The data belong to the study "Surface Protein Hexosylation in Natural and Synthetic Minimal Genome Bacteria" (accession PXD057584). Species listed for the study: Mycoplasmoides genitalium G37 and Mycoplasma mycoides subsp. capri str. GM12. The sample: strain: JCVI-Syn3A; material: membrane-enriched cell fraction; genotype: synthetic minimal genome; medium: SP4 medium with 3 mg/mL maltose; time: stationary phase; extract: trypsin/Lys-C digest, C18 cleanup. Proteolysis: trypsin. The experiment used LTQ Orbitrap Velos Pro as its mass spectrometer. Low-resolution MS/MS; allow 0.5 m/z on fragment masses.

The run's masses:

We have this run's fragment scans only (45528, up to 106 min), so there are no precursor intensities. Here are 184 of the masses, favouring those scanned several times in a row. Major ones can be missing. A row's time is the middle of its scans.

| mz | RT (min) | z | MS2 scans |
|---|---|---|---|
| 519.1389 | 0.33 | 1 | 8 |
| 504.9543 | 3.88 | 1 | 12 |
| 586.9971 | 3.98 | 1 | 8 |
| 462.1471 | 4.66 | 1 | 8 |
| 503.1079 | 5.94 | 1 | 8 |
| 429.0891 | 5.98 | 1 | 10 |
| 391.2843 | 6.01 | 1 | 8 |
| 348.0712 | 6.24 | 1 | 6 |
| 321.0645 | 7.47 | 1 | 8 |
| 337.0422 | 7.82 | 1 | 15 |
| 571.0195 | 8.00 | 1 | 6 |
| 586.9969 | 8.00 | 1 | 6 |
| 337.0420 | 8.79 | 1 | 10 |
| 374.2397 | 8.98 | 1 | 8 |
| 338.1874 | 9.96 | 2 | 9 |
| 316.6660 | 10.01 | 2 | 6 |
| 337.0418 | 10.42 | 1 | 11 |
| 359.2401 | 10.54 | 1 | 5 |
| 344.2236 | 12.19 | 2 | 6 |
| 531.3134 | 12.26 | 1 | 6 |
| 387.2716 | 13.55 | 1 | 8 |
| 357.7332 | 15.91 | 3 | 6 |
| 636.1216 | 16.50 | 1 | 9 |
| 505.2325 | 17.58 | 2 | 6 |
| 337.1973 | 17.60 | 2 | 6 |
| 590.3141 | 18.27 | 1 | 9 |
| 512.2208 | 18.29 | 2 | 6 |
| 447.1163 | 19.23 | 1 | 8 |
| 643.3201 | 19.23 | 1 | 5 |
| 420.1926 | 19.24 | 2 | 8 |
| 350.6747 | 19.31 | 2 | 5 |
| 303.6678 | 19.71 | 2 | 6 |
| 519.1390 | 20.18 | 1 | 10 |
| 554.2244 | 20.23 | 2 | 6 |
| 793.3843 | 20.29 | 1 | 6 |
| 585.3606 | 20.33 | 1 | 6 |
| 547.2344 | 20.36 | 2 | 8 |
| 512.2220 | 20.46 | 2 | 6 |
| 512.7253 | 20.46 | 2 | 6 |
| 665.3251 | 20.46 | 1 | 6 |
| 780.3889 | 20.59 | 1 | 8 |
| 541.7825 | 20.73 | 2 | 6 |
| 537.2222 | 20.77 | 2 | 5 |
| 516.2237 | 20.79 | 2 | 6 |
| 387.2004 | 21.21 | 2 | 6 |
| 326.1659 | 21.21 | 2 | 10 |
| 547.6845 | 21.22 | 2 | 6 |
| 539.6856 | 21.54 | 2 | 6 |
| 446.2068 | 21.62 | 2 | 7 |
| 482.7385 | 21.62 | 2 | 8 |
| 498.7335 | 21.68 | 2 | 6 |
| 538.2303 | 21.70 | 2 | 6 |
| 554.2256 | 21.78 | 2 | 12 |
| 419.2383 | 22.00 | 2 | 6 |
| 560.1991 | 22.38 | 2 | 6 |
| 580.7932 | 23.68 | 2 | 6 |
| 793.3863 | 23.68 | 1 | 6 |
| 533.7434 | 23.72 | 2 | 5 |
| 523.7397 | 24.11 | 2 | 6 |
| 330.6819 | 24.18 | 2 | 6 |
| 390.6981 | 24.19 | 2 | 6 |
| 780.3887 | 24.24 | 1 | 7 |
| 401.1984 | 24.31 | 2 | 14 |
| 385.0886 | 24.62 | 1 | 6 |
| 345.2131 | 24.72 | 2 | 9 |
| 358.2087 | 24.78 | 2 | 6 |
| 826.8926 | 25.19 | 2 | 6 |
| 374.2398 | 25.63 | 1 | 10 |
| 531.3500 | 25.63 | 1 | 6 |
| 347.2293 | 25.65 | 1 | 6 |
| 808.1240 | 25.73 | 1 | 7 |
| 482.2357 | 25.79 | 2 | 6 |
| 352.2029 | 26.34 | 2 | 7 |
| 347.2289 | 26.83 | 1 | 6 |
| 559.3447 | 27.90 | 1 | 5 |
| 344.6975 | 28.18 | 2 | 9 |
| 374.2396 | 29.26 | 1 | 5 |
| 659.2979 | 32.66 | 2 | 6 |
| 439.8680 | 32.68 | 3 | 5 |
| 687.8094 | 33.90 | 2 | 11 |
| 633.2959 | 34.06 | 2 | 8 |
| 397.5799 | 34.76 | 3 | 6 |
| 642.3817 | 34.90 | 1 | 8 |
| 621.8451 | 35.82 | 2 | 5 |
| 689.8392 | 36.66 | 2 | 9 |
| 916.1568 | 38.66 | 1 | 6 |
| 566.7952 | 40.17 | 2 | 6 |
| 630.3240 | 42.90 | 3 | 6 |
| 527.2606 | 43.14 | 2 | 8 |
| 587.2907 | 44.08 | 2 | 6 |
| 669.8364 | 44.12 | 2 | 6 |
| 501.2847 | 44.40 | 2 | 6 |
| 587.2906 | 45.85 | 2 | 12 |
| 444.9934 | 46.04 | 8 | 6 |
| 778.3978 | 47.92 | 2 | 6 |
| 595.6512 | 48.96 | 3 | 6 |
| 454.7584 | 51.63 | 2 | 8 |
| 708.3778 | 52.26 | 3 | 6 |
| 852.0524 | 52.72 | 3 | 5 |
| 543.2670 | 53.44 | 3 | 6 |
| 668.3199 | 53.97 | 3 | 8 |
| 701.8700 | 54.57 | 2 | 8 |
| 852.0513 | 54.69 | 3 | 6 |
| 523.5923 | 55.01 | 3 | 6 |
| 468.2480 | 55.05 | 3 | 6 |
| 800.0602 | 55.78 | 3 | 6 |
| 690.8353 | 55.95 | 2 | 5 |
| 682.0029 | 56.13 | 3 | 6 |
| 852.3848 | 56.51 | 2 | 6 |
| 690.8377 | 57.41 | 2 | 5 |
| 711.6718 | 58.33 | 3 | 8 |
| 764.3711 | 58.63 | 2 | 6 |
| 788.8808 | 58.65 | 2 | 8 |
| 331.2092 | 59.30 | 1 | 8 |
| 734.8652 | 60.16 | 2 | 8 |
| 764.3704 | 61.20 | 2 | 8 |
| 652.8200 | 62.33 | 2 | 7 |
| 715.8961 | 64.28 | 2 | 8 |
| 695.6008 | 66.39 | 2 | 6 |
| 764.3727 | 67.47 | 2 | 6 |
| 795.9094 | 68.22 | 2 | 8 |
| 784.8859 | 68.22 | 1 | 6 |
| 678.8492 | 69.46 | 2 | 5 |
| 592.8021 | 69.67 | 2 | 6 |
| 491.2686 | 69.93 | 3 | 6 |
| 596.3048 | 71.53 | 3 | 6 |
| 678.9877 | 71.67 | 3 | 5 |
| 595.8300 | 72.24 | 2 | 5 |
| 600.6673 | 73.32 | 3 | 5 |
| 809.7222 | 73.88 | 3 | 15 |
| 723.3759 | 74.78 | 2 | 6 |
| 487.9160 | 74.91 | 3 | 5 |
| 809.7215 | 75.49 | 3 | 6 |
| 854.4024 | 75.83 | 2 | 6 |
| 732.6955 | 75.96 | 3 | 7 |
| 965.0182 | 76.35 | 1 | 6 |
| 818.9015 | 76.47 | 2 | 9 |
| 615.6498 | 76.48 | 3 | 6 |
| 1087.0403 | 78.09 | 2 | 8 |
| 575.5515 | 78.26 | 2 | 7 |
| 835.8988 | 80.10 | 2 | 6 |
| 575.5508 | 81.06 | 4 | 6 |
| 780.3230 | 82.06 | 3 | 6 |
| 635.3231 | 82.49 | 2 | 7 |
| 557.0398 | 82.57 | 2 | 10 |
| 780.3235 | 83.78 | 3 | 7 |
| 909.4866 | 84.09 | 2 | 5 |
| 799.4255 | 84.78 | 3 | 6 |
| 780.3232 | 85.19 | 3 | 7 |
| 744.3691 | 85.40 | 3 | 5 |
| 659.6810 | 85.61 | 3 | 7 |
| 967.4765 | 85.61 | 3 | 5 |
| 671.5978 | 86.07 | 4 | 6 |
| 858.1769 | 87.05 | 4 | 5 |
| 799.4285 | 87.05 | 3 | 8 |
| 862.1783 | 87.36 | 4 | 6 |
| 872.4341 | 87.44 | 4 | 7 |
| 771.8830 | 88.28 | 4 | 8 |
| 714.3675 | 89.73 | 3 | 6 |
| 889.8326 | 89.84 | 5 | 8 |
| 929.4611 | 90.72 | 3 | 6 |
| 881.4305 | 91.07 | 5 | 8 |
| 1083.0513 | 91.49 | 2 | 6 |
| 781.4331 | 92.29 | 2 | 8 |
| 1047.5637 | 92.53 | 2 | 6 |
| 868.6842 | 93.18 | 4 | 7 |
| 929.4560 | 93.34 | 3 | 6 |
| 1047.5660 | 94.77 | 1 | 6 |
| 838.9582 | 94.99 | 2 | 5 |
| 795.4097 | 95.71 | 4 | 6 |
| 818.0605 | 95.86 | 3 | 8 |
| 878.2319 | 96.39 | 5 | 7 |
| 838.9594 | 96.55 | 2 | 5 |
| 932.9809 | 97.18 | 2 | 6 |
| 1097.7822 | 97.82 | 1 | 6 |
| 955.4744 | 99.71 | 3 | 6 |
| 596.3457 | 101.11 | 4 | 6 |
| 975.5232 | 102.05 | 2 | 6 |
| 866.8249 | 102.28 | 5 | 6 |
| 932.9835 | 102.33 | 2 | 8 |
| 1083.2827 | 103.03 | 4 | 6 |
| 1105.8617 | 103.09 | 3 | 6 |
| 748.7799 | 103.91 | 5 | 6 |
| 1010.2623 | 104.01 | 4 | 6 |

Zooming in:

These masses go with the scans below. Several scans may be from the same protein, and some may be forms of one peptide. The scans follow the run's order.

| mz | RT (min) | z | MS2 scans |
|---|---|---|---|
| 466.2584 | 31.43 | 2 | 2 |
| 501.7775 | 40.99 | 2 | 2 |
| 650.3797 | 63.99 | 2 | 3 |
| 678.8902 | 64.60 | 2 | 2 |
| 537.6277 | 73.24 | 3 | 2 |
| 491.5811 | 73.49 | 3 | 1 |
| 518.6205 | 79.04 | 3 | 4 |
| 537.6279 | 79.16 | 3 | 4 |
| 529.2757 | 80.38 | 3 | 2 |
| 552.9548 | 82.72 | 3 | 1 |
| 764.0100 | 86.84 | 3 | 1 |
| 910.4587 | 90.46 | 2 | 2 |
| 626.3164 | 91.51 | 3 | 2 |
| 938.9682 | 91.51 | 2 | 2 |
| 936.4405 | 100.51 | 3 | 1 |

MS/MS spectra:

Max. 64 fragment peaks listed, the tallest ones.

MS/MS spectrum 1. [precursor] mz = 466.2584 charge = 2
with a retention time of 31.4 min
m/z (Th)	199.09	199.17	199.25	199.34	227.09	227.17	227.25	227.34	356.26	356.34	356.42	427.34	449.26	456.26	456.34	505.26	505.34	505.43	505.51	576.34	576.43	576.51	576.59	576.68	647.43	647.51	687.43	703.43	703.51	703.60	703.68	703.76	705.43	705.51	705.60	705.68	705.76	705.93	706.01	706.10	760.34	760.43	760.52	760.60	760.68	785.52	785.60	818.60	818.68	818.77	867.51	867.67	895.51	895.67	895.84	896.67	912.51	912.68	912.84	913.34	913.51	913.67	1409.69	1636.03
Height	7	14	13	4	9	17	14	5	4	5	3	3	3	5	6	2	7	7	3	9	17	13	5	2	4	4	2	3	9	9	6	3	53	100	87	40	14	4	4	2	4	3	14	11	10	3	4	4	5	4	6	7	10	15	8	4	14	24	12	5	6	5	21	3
Putative peptide: ILEAAEASK (prob. 0.75)
Source protein: Fructose-1,6-bisphosphate aldolase, class II (fba, A0AAE2JTJ6, Mycoplasma mycoides), if the peptide is right
Fragment ions: a2 (199.17); b2 (227.17); b3 (356.34); b4 (427.34); y5 (505.43); y6 (576.43); y7-18 (687.43); y7 (705.51); b8 (785.60); y8 (818.68)

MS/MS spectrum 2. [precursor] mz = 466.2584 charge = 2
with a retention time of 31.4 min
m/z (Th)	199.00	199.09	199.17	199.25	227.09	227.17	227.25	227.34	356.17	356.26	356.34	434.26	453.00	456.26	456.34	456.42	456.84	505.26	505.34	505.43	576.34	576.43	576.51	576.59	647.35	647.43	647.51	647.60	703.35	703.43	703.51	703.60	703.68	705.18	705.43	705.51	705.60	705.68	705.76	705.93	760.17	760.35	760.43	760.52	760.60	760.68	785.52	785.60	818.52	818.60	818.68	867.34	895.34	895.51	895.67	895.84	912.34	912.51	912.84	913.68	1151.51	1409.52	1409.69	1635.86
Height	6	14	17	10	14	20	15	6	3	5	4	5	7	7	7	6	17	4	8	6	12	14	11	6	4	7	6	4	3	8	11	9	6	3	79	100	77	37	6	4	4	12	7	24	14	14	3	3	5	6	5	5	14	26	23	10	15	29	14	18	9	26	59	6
Putative peptide: ILEAAEASK (prob. 0.90)
Source protein: Fructose-1,6-bisphosphate aldolase, class II (fba, A0AAE2JTJ6, Mycoplasma mycoides)
Fragment ions: a2 (199.17); b2 (227.17); b3 (356.26); y4 (434.26); y5 (505.34); y6 (576.43); y7 (705.51); b8 (785.52); y8 (818.60)

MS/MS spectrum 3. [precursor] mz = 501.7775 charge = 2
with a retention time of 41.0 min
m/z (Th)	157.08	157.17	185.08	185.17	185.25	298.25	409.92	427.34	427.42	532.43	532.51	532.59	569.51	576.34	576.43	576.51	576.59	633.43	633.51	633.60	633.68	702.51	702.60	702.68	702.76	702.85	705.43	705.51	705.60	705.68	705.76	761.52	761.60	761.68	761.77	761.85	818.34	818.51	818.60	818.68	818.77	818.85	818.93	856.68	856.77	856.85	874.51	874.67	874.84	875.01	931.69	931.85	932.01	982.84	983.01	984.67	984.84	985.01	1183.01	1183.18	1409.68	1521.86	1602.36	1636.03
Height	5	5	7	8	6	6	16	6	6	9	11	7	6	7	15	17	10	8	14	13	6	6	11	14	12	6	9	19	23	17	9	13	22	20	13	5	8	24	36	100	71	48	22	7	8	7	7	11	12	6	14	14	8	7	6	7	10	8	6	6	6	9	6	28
Compared with scan 2, the neutral mass is about 71.04 Da heavier. The peaks in common include that scan's y6, y7 and y8. Shifted by that mass: scan 2's b2 to 298.25 (b3 here), b3 to 427.42 (b4 here), b8 to 856.77 (b9 here).
Putative peptide: AILEAAEASK (prob. 0.90)
Source protein: Fructose-1,6-bisphosphate aldolase, class II (fba, A0AAE2JTJ6, Mycoplasma mycoides)
Fragment ions: a2 (157.17); b2 (185.17); b3 (298.25); y8(2+) (409.92); b4 (427.42); b6 (569.51); y6 (576.51); y7 (705.60); y8 (818.68); b9 (856.77); y9 (931.69)

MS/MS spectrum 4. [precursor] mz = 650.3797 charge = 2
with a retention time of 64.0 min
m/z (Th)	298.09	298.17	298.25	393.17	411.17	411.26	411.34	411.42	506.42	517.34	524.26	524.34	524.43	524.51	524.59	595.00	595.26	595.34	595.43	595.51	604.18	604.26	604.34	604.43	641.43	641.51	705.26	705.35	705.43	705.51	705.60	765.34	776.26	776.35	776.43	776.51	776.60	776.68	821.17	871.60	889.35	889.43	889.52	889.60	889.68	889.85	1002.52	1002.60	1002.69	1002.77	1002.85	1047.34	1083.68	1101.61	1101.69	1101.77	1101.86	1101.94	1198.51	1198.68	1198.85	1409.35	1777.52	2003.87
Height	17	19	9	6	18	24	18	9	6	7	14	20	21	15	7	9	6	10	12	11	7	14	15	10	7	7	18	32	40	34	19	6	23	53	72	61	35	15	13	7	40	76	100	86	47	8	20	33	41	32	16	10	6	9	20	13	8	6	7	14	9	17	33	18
Putative peptide: TPVIIATSEGAIK (prob. 0.99)
Source protein: Fructose-1,6-bisphosphate aldolase, class II (fba, A0AAE2JTJ6, Mycoplasma mycoides)
Fragment ions: b3 (298.17); b4-18 (393.17); b4 (411.26); b5-18 (506.42); y5 (517.34); b5 (524.43); b6 (595.43); y6 (604.34); prec-18(2+) (641.43); y7 (705.43); b8-18 (765.34); y8 (776.43); y9-18 (871.60); y9 (889.52); y10 (1002.69); y11-18 (1083.68); y11 (1101.69); y12 (1198.68)

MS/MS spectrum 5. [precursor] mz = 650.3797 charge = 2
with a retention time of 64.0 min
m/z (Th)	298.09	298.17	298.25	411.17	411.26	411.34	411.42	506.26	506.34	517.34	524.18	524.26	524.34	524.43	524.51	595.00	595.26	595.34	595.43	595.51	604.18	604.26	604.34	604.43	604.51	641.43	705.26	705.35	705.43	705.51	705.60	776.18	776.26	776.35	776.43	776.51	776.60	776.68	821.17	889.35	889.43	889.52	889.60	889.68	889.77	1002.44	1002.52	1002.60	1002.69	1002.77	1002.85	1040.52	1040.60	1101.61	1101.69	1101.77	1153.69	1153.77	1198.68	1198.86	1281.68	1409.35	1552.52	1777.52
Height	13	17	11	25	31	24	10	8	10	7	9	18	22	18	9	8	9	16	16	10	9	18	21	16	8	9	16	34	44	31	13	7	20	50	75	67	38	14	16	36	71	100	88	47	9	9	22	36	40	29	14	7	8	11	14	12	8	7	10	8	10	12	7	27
The same precursor as scan 4 and at about the same time. Recurring here: that scan's y5, y6, y7, y8, y9, y10, y11 and y12.
Putative peptide: TPVIIATSEGAIK (prob. 0.99)
Source protein: Fructose-1,6-bisphosphate aldolase, class II (fba, A0AAE2JTJ6, Mycoplasma mycoides)
Fragment ions: b3 (298.17); b4 (411.26); b5-18 (506.34); y5 (517.34); b5 (524.34); b6 (595.43); y6 (604.34); prec-18(2+) (641.43); y7 (705.43); y8 (776.43); y9 (889.52); y10 (1002.69); b11 (1040.60); y11 (1101.69); b12 (1153.69); y12 (1198.68)

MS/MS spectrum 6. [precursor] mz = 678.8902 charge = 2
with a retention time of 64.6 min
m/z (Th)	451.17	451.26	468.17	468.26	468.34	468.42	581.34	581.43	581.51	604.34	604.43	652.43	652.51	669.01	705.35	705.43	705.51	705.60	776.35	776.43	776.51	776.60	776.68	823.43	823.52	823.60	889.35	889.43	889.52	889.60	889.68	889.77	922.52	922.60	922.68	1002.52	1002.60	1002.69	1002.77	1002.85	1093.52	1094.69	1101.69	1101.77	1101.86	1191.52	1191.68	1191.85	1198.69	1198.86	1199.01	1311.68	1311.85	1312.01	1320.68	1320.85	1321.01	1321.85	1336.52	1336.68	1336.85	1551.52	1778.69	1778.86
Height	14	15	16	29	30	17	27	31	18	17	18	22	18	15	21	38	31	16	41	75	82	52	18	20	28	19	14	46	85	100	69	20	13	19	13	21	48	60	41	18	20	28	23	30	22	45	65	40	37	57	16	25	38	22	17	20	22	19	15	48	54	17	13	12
Putative peptide: [Carbamidomethyl]-TPVIIATSEGAIK (prob. 0.35)
Source protein: Fructose-1,6-bisphosphate aldolase, class II (fba, A0AAE2JTJ6, Mycoplasma mycoides), if the peptide is right
Fragment ions: b4 (468.34); b5 (581.43); y6 (604.43); b6 (652.43); y7 (705.43); y8 (776.51); y9 (889.60); y10 (1002.69); y11 (1101.77); y12 (1198.86)

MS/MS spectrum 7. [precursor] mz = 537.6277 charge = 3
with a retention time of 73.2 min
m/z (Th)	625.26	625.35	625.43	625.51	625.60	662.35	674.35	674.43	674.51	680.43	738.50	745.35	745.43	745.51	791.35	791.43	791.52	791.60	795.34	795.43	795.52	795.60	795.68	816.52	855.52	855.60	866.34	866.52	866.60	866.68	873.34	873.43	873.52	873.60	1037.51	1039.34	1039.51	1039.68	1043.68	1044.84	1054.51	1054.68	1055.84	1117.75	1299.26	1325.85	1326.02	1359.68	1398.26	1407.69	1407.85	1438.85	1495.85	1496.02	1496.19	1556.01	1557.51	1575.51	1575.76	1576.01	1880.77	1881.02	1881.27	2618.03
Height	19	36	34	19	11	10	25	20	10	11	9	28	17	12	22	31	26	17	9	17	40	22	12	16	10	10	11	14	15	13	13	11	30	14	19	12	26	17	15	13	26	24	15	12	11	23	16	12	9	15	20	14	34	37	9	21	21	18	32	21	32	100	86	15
Putative peptide: [Carbamidomethyl]-TGITMLAAGIGNIHGK (prob. 0.35)
Source protein: Fructose-1,6-bisphosphate aldolase, class II (fba, A0AAE2JTJ6, Mycoplasma mycoides), if the peptide is right
Fragment ions: y6 (625.35); b6 (674.35); y7 (738.50); b7 (745.35); y8 (795.52); b8 (816.52); b9-18 (855.52); y9 (866.60); b9 (873.52); b11 (1043.68); b14 (1407.85)

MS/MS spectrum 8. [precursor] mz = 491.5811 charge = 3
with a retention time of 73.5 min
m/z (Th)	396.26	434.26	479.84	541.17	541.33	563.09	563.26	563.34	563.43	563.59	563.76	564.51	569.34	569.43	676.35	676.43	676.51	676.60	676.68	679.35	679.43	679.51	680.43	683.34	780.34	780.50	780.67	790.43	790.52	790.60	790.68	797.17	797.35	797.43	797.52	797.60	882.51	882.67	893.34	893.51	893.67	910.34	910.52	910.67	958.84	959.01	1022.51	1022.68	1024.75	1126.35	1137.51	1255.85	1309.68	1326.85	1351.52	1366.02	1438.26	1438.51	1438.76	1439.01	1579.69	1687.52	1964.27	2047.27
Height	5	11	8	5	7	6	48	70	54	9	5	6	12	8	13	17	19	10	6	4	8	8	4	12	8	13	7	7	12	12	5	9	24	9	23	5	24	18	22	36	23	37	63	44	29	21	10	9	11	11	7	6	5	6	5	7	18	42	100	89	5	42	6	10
Putative peptide: GHFNINNLEWTK (prob. 0.99)
Source protein: Fructose-1,6-bisphosphate aldolase, class II (fba, A0AAE2JTJ6, Mycoplasma mycoides)
Fragment ions: y3 (434.26); a5 (541.33); y4 (563.34); b5 (569.34); y5 (676.51); b6 (683.34); b7-17 (780.34); y6 (790.52); b7 (797.35); b8 (910.52); b9-17 (1022.51); b11-17 (1309.68); b11 (1326.85)

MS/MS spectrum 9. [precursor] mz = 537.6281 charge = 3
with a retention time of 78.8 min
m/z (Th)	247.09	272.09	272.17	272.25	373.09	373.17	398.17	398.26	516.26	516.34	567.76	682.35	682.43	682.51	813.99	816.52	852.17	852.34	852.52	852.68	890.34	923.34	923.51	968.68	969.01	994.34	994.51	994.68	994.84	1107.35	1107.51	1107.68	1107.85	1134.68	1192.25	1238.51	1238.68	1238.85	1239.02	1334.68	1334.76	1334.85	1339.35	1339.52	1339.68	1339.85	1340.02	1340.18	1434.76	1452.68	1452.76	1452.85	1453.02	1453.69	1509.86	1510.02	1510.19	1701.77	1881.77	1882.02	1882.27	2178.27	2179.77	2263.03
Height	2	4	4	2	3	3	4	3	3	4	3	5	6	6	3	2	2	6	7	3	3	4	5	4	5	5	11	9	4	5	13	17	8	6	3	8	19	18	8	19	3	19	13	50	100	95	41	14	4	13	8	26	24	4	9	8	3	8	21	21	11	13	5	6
Putative peptide: TGITMLAAGIGNIH[Carbamidomethyl]GK (prob. 0.70)
Source protein: Fructose-1,6-bisphosphate aldolase, class II (fba, A0AAE2JTJ6, Mycoplasma mycoides), if the peptide is right
Fragment ions: b3 (272.09); b4 (373.17); y3 (398.17); y6 (682.43); b9 (816.52); y8 (852.52); y9 (923.51); b11-18 (968.68); y10 (994.51); y11 (1107.68); y12 (1238.68); y13 (1339.68); y14-18 (1434.76); y14 (1452.85); y15 (1509.86)

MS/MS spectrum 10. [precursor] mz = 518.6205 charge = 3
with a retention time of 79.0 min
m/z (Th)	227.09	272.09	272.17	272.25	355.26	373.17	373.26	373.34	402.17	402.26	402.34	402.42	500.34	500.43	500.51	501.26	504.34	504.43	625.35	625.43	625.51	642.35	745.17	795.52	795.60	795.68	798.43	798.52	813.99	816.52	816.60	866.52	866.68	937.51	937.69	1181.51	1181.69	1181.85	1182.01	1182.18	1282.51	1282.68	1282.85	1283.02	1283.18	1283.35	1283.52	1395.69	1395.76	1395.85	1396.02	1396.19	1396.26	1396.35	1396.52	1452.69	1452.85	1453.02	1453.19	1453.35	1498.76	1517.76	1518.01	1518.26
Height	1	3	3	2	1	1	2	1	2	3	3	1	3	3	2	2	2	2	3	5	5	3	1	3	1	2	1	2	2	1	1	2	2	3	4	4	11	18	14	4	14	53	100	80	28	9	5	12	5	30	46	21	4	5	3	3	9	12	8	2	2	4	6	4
Putative peptide: TGITMLAAGIGNIHGK (prob. 0.90)
Source protein: Fructose-1,6-bisphosphate aldolase, class II (fba, A0AAE2JTJ6, Mycoplasma mycoides)
Fragment ions: b3 (272.17); b4 (373.34); b5 (504.43); y6 (625.51); y13(2+) (642.35); y8 (795.52); b9 (816.52); y9 (866.52); y10 (937.69); y12 (1181.85); y13 (1282.85); y14 (1396.02); y15 (1453.02)

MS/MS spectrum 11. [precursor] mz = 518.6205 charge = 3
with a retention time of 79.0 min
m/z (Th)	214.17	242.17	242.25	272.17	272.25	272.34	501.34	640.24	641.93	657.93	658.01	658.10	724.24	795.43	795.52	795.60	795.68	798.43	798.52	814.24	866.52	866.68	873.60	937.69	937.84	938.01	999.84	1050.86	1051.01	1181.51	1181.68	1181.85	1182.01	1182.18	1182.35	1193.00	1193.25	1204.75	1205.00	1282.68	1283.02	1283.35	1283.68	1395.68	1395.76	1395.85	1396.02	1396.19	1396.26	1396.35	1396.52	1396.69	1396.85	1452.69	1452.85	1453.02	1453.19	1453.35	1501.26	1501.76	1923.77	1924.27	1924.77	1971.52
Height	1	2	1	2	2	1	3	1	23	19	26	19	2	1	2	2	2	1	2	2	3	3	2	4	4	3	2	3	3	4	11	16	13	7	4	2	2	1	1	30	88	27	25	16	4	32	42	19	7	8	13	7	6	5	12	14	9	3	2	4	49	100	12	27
The same precursor as scan 10 and at about the same time. Shared peaks include scan 10's y8, y9, y10, y12, y13, y13(2+), y14 and y15.
Putative peptide: TGITMLAAGIGNIHGK (prob. 0.90)
Source protein: Fructose-1,6-bisphosphate aldolase, class II (fba, A0AAE2JTJ6, Mycoplasma mycoides)
Fragment ions: b3 (272.17); y13(2+) (641.93); y8 (795.60); y9 (866.68); y10 (937.69); y11 (1050.86); y12 (1181.85); y13 (1283.02); y14 (1396.02); y15 (1453.02)

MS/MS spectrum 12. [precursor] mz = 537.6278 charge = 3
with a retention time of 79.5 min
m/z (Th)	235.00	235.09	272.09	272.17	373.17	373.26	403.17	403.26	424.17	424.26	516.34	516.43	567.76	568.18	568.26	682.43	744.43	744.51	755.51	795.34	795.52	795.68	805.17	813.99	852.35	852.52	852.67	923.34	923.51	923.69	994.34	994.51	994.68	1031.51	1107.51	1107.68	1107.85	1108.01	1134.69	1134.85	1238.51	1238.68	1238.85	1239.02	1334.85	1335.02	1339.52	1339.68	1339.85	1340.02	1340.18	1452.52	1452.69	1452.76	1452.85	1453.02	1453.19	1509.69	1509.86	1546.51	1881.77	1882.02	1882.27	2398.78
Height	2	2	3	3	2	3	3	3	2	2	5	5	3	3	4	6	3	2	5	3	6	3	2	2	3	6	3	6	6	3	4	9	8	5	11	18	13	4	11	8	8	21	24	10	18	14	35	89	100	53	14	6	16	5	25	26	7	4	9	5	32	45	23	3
Against scan 10, this peptide measures about 57.02 Da heavier. The peaks in common include that scan's b3 and b4. Shifted by that mass: scan 10's y6 to 682.43, y8 to 852.52, y9 to 923.51, y10 to 994.51, y12 to 1238.85.
Putative peptide: TGITMLAAGIGNIH[Carbamidomethyl]GK (prob. 0.60)
Source protein: Fructose-1,6-bisphosphate aldolase, class II (fba, A0AAE2JTJ6, Mycoplasma mycoides), if the peptide is right
Fragment ions: b3 (272.17); b4 (373.26); y6 (682.43); y15(2+) (755.51); y7 (795.52); y8 (852.52); y9 (923.51); y10 (994.51); y11 (1107.68); y12 (1238.85); y13 (1339.85); y14 (1453.02); y15 (1509.86)

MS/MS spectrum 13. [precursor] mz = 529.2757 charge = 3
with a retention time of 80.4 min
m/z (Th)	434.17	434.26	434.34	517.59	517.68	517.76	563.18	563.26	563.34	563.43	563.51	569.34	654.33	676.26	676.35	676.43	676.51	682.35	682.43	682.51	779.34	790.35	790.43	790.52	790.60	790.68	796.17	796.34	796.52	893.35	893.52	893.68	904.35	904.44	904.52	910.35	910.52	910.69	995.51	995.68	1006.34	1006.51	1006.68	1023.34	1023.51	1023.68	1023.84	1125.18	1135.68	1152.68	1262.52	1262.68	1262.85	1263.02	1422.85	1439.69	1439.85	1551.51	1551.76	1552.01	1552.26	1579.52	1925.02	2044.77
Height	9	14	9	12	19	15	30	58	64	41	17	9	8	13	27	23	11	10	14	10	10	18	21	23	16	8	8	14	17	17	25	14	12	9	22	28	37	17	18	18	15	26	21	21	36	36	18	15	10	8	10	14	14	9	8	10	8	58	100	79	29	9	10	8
Compared with scan 8, this peptide measures about 113.08 Da heavier. The peaks in common include scan 8's y3, y4, y5 and y6. Shifted by that mass: scan 8's b5 to 682.43 (b6 here), b6 to 796.52 (b7 here), b7 to 910.52 (b8 here), b8 to 1023.51 (b9 here), b11 to 1439.69 (b12 here).
Putative peptide: IGHFNINNLEWTK (prob. 0.99)
Source protein: Fructose-1,6-bisphosphate aldolase, class II (fba, A0AAE2JTJ6, Mycoplasma mycoides)
Fragment ions: y3 (434.26); y4 (563.34); b5 (569.34); y5 (676.35); b6 (682.43); y6 (790.52); b7 (796.52); y7 (904.52); b8 (910.52); b9 (1023.51); b10 (1152.68); b12 (1439.69)

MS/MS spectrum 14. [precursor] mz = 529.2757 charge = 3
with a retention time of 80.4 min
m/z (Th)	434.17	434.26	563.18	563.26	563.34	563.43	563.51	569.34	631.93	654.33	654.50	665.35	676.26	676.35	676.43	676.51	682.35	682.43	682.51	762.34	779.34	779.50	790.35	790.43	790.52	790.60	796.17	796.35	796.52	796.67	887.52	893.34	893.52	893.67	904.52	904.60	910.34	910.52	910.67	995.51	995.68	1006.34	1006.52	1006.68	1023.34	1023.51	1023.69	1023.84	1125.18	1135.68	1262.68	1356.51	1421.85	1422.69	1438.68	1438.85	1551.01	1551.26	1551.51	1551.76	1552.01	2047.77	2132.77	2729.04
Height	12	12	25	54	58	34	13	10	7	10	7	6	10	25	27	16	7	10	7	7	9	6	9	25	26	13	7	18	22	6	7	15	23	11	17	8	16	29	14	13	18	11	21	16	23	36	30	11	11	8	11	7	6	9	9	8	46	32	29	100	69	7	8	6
Same precursor as scan 13 and at about the same time. Recurring here: that scan's b7, b8, b9, y3, y4, y5, y6 and y7.
Putative peptide: IGHFNINNLEWTK (prob. 0.99)
Source protein: Fructose-1,6-bisphosphate aldolase, class II (fba, A0AAE2JTJ6, Mycoplasma mycoides)
Fragment ions: y3 (434.17); y4 (563.34); b5 (569.34); a6 (654.50); b6-17 (665.35); y5 (676.43); b6 (682.43); b7-17 (779.50); y6 (790.52); b7 (796.52); y7-17 (887.52); b8-17 (893.52); y7 (904.52); b8 (910.52); b9-17 (1006.52); b9 (1023.51); b10-17 (1135.68); b12-18 (1421.85); b12-17 (1422.69)

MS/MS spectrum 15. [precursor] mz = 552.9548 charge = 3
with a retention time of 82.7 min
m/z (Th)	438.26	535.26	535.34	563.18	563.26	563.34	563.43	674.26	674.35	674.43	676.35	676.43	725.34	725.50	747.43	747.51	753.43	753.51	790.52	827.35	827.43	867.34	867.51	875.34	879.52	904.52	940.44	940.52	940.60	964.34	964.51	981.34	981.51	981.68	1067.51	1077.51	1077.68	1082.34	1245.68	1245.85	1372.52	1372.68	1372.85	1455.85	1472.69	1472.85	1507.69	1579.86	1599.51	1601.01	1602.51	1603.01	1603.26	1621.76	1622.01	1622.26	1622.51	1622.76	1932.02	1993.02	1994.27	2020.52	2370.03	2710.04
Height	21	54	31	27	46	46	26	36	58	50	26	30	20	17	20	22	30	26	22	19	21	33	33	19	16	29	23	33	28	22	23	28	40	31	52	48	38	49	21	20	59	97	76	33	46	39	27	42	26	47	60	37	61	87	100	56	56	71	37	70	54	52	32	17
Relative to scan 13, the neutral mass is about 71.04 Da heavier. Recurring here: scan 13's y4, y5, y6 and y7. Moved by the same mass: that scan's b6 to 753.43 (b7 here), b7 to 867.51 (b8 here), b8 to 981.51 (b9 here).
Putative peptide: AIGHFNINNLEWTK (prob. 0.90)
Source protein: Fructose-1,6-bisphosphate aldolase, class II (fba, A0AAE2JTJ6, Mycoplasma mycoides)
Fragment ions: y4 (563.34); y5 (676.43); b7 (753.43); y6 (790.52); b8 (867.51); y7 (904.52); b9-17 (964.51); b9 (981.51); y12 (1472.69)

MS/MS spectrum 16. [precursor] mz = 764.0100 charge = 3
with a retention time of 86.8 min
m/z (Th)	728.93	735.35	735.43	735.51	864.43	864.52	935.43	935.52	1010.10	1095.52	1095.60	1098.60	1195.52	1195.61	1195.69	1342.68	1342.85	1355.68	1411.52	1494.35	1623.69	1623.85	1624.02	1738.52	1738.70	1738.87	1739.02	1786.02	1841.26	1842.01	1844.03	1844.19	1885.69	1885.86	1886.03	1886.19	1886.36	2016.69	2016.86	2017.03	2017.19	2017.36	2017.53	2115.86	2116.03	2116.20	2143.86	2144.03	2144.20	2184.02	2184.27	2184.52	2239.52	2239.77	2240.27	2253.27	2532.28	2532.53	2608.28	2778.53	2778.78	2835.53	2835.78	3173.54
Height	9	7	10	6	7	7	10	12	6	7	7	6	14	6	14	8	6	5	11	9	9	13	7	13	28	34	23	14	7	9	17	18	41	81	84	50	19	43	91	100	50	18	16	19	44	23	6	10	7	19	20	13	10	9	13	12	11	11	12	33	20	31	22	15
Putative peptide: SSVMFDGSHFPYAENLEMTK (prob. 0.99)
Source protein: Fructose-1,6-bisphosphate aldolase, class II (fba, A0AAE2JTJ6, Mycoplasma mycoides)
Fragment ions: y6 (735.43); y7 (864.52); y8 (935.52); b10 (1095.60); y9 (1098.60); y10 (1195.69); y11 (1342.68); b12 (1355.68); y14 (1623.85); y15 (1738.87); y16 (1886.03); y17 (2017.03); y18 (2116.03); b19 (2144.03)

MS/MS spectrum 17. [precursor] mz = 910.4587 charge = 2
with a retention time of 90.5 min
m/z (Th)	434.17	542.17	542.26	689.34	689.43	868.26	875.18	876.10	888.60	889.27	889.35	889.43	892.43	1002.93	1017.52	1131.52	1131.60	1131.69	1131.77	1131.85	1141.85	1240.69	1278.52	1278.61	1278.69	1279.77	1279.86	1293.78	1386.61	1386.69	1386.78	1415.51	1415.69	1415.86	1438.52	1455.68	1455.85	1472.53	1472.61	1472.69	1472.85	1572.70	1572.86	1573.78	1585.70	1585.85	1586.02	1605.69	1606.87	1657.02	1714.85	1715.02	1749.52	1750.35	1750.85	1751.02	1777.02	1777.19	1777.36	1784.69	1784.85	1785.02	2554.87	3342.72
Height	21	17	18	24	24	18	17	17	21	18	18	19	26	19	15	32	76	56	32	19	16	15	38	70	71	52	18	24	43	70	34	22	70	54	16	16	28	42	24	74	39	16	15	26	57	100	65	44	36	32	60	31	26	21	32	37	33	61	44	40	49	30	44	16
Putative peptide: YAIGHFNINNLEWTK (prob. 0.99)
Source protein: Fructose-1,6-bisphosphate aldolase, class II (fba, A0AAE2JTJ6, Mycoplasma mycoides)
Fragment ions: y3 (434.17); b5 (542.26); b6 (689.34); a8 (888.60); y8 (1017.52); y9 (1131.60); b11-17 (1240.69); y10 (1278.69); y10+i (1279.77); b12 (1386.69); y11 (1415.69); y12-17 (1455.85); y12 (1472.69); b13 (1572.70); y13 (1585.85); y14 (1657.02)

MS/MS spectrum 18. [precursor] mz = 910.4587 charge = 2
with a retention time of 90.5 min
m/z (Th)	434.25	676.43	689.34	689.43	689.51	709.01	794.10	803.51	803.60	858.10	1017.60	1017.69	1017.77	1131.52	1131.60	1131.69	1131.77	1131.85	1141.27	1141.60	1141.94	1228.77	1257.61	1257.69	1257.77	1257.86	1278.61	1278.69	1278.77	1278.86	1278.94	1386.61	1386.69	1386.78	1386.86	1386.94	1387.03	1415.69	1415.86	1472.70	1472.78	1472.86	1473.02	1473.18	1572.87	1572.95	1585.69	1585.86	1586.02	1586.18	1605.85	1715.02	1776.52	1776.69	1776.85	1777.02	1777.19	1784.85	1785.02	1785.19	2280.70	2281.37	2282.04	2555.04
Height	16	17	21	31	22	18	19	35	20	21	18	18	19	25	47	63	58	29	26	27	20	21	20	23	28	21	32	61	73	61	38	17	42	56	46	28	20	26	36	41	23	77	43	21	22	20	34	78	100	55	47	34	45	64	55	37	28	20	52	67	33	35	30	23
Same precursor as scan 17 and at about the same time. Shared peaks include scan 17's b13, y3, y8, y9, y10, y11, y12 and y13.
Putative peptide: YAIGHFNINNLEWTK (prob. 0.90)
Source protein: Fructose-1,6-bisphosphate aldolase, class II (fba, A0AAE2JTJ6, Mycoplasma mycoides)
Fragment ions: y3 (434.25); y5 (676.43); b6 (689.43); b7 (803.51); y8 (1017.77); y9 (1131.69); b11 (1257.77); y10 (1278.77); b12 (1386.78); y11 (1415.86); y12 (1472.86); b13 (1572.87); y13 (1586.02)

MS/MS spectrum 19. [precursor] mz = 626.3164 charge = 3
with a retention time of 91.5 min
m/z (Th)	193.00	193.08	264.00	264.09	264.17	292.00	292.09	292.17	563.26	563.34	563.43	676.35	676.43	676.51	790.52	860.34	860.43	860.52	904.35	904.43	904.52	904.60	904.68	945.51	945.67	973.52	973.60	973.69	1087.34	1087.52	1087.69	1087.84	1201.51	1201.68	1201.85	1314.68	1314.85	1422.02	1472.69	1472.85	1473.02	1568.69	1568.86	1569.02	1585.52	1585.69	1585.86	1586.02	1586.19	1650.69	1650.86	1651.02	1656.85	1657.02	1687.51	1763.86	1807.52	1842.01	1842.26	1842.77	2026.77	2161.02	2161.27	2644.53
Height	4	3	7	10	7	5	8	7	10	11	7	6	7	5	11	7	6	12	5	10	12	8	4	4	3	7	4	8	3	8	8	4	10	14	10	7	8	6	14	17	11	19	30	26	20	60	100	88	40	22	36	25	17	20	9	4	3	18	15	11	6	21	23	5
Compared with scan 17, the neutral mass is about 57.02 Da heavier. Shared peaks include that scan's y12, y13 and y14.
Putative peptide: [Carbamidomethyl]-YAIGHFNINNLEWTK (prob. 0.90)
Source protein: Fructose-1,6-bisphosphate aldolase, class II (fba, A0AAE2JTJ6, Mycoplasma mycoides)
Fragment ions: a1 (193.00); a2 (264.09); b2 (292.09); y4 (563.34); y5 (676.43); y6 (790.52); b7 (860.52); y7 (904.52); b8 (973.69); b9 (1087.69); b10 (1201.68); b11 (1314.85); y12 (1472.85); y13-17 (1568.86); y13 (1585.86); y14 (1657.02)

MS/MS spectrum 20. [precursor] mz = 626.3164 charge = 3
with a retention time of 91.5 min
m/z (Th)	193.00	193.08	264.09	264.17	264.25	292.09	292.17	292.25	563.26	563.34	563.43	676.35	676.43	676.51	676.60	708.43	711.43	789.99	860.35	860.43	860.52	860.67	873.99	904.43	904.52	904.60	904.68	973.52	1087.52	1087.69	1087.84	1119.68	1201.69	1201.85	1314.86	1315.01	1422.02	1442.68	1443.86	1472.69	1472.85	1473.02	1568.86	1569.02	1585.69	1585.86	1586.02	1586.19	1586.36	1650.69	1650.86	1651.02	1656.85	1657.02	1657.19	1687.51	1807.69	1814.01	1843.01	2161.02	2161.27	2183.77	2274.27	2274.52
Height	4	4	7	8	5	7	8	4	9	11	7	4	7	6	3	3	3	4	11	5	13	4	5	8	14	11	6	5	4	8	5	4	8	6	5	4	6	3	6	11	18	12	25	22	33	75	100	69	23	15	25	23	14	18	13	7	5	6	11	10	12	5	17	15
Same precursor as scan 19 and at about the same time. Recurring here: scan 19's b10, b11, y4, y5, y7, y12, y13 and y14.
Putative peptide: [Carbamidomethyl]-YAIGHFNINNLEWTK (prob. 0.90)
Source protein: Fructose-1,6-bisphosphate aldolase, class II (fba, A0AAE2JTJ6, Mycoplasma mycoides)
Fragment ions: a1 (193.08); a2 (264.17); b2 (292.17); y4 (563.34); y5 (676.43); y11(2+) (708.43); b7 (860.52); y7 (904.52); b8 (973.52); b9 (1087.69); b10 (1201.69); b11 (1314.86); b12 (1443.86); y12 (1472.85); y13-17 (1568.86); y13 (1586.02); y14 (1657.02)

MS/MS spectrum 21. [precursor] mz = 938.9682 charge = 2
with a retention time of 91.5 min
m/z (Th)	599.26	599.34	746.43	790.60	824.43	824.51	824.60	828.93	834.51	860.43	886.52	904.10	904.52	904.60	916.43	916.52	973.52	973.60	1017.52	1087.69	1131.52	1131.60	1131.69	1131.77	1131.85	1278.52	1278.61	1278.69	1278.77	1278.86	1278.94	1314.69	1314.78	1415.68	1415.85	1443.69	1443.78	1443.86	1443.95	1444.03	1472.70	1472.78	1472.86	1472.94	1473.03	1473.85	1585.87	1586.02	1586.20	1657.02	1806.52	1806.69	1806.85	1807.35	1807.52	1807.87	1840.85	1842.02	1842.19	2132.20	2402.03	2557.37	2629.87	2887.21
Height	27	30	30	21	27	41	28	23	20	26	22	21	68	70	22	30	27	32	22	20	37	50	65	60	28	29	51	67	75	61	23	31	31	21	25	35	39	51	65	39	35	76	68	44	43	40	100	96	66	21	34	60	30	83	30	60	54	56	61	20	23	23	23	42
The same neutral mass as scan 19, at another charge and at about the same time. Recurring here: scan 19's b8, b9, b11, y6, y7, y12, y13 and y14.
Putative peptide: [Carbamidomethyl]-YAIGHFNINNLEWTK (prob. 0.85)
Source protein: Fructose-1,6-bisphosphate aldolase, class II (fba, A0AAE2JTJ6, Mycoplasma mycoides)
Fragment ions: b5 (599.34); b6 (746.43); y6 (790.60); y14(2+) (828.93); b7 (860.43); y7-18 (886.52); y7 (904.60); b8 (973.60); y8 (1017.52); b9 (1087.69); y9 (1131.69); y10 (1278.77); b11 (1314.78); y11 (1415.85); b12 (1443.95); y12 (1472.78); y13 (1585.87); y14 (1657.02)

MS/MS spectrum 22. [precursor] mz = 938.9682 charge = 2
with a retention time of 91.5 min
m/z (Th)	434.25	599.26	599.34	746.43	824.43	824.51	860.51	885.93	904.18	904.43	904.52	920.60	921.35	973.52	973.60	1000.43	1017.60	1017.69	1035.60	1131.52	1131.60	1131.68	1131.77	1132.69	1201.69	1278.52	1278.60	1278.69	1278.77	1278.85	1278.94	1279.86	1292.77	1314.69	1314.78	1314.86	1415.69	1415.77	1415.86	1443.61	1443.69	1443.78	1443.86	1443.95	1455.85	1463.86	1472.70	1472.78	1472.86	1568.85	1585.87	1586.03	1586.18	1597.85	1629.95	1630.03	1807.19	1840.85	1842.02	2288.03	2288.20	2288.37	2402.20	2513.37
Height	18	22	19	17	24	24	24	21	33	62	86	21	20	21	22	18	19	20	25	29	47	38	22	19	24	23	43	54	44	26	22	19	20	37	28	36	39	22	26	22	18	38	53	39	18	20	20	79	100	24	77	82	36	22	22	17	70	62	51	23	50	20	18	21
The same precursor as scan 21 and at about the same time. Shared peaks include scan 21's b12, y7, y8, y9, y10, y11, y12 and y13.
Putative peptide: [Carbamidomethyl]-YAIGHFNINNLEWTK (prob. 0.70)
Source protein: Fructose-1,6-bisphosphate aldolase, class II (fba, A0AAE2JTJ6, Mycoplasma mycoides), if the peptide is right
Fragment ions: y3 (434.25); b5 (599.26); b6 (746.43); b7 (860.51); y7 (904.52); b8 (973.60); y8-17 (1000.43); y8 (1017.69); y9 (1131.60); b10 (1201.69); y10 (1278.69); b11 (1314.69); y11 (1415.69); b12 (1443.86); y12-17 (1455.85); y12 (1472.86); y13-17 (1568.85); y13 (1586.03); b13 (1629.95)

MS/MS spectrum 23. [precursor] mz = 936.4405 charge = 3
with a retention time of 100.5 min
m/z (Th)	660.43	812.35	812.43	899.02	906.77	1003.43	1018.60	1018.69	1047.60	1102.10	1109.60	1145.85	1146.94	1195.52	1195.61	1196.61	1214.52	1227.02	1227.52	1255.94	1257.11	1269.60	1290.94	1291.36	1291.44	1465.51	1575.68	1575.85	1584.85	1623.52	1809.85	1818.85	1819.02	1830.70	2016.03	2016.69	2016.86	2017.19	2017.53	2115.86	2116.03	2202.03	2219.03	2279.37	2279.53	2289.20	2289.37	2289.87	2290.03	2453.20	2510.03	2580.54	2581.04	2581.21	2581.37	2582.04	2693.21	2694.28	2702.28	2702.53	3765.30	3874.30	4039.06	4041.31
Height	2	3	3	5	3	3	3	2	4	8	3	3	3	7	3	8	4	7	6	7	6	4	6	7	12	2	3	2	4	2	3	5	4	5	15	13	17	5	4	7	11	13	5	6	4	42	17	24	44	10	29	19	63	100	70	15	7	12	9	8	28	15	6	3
Against scan 16, the neutral mass is about 517.29 Da heavier. Recurring here: scan 16's y10, y14, y17 and y18.
Putative peptide: ILAGYSSVMFDGSHFPYAENLEMTK (prob. 0.90)
Source protein: Fructose-1,6-bisphosphate aldolase, class II (fba, A0AAE2JTJ6, Mycoplasma mycoides)
Fragment ions: y14(2+) (812.35); y24(3+) (899.02); y19(2+) (1102.10); y20(2+) (1145.85); y10 (1195.52); y21(2+) (1227.02); y22(2+) (1255.94); y23(2+) (1291.44); b14 (1465.51); y14 (1623.52); y17 (2016.69); y18 (2116.03); y20 (2289.87); y21 (2453.20); y22 (2510.03); y23 (2581.21)

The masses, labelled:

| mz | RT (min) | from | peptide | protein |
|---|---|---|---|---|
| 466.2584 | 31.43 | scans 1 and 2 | ILEAAEASK | fba |
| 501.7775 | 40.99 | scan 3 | AILEAAEASK | fba |
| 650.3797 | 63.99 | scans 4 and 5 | TPVIIATSEGAIK | fba |
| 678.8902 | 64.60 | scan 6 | [Carbamidomethyl]-TPVIIATSEGAIK (only a guess) | fba, if the peptide is right |
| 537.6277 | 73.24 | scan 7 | [Carbamidomethyl]-TGITMLAAGIGNIHGK (only a guess) | fba, if the peptide is right |
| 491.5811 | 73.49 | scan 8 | GHFNINNLEWTK | fba |
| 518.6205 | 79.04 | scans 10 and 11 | TGITMLAAGIGNIHGK | fba |
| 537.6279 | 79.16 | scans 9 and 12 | TGITMLAAGIGNIH[Carbamidomethyl]GK (uncertain) | fba, if the peptide is right |
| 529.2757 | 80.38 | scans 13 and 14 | IGHFNINNLEWTK | fba |
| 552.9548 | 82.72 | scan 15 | AIGHFNINNLEWTK | fba |
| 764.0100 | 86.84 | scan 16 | SSVMFDGSHFPYAENLEMTK | fba |
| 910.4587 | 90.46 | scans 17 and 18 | YAIGHFNINNLEWTK | fba |
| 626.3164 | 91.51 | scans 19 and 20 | [Carbamidomethyl]-YAIGHFNINNLEWTK | fba |
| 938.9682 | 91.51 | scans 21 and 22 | [Carbamidomethyl]-YAIGHFNINNLEWTK | fba |
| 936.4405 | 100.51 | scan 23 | ILAGYSSVMFDGSHFPYAENLEMTK | fba |

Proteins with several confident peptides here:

- Scans 2, 3, 4, 5, 8, 10, 11, 13, 14, 15, 16, 17, 18, 19, 20, 21 and 23: 10 peptides of Fructose-1,6-bisphosphate aldolase, class II (fba, A0AAE2JTJ6, Mycoplasma mycoides). These scans cover residues 24-61, 103-127 and 172-187 of its 297 residues. Scans 1, 6, 7, 9, 12 and 22 may belong here too.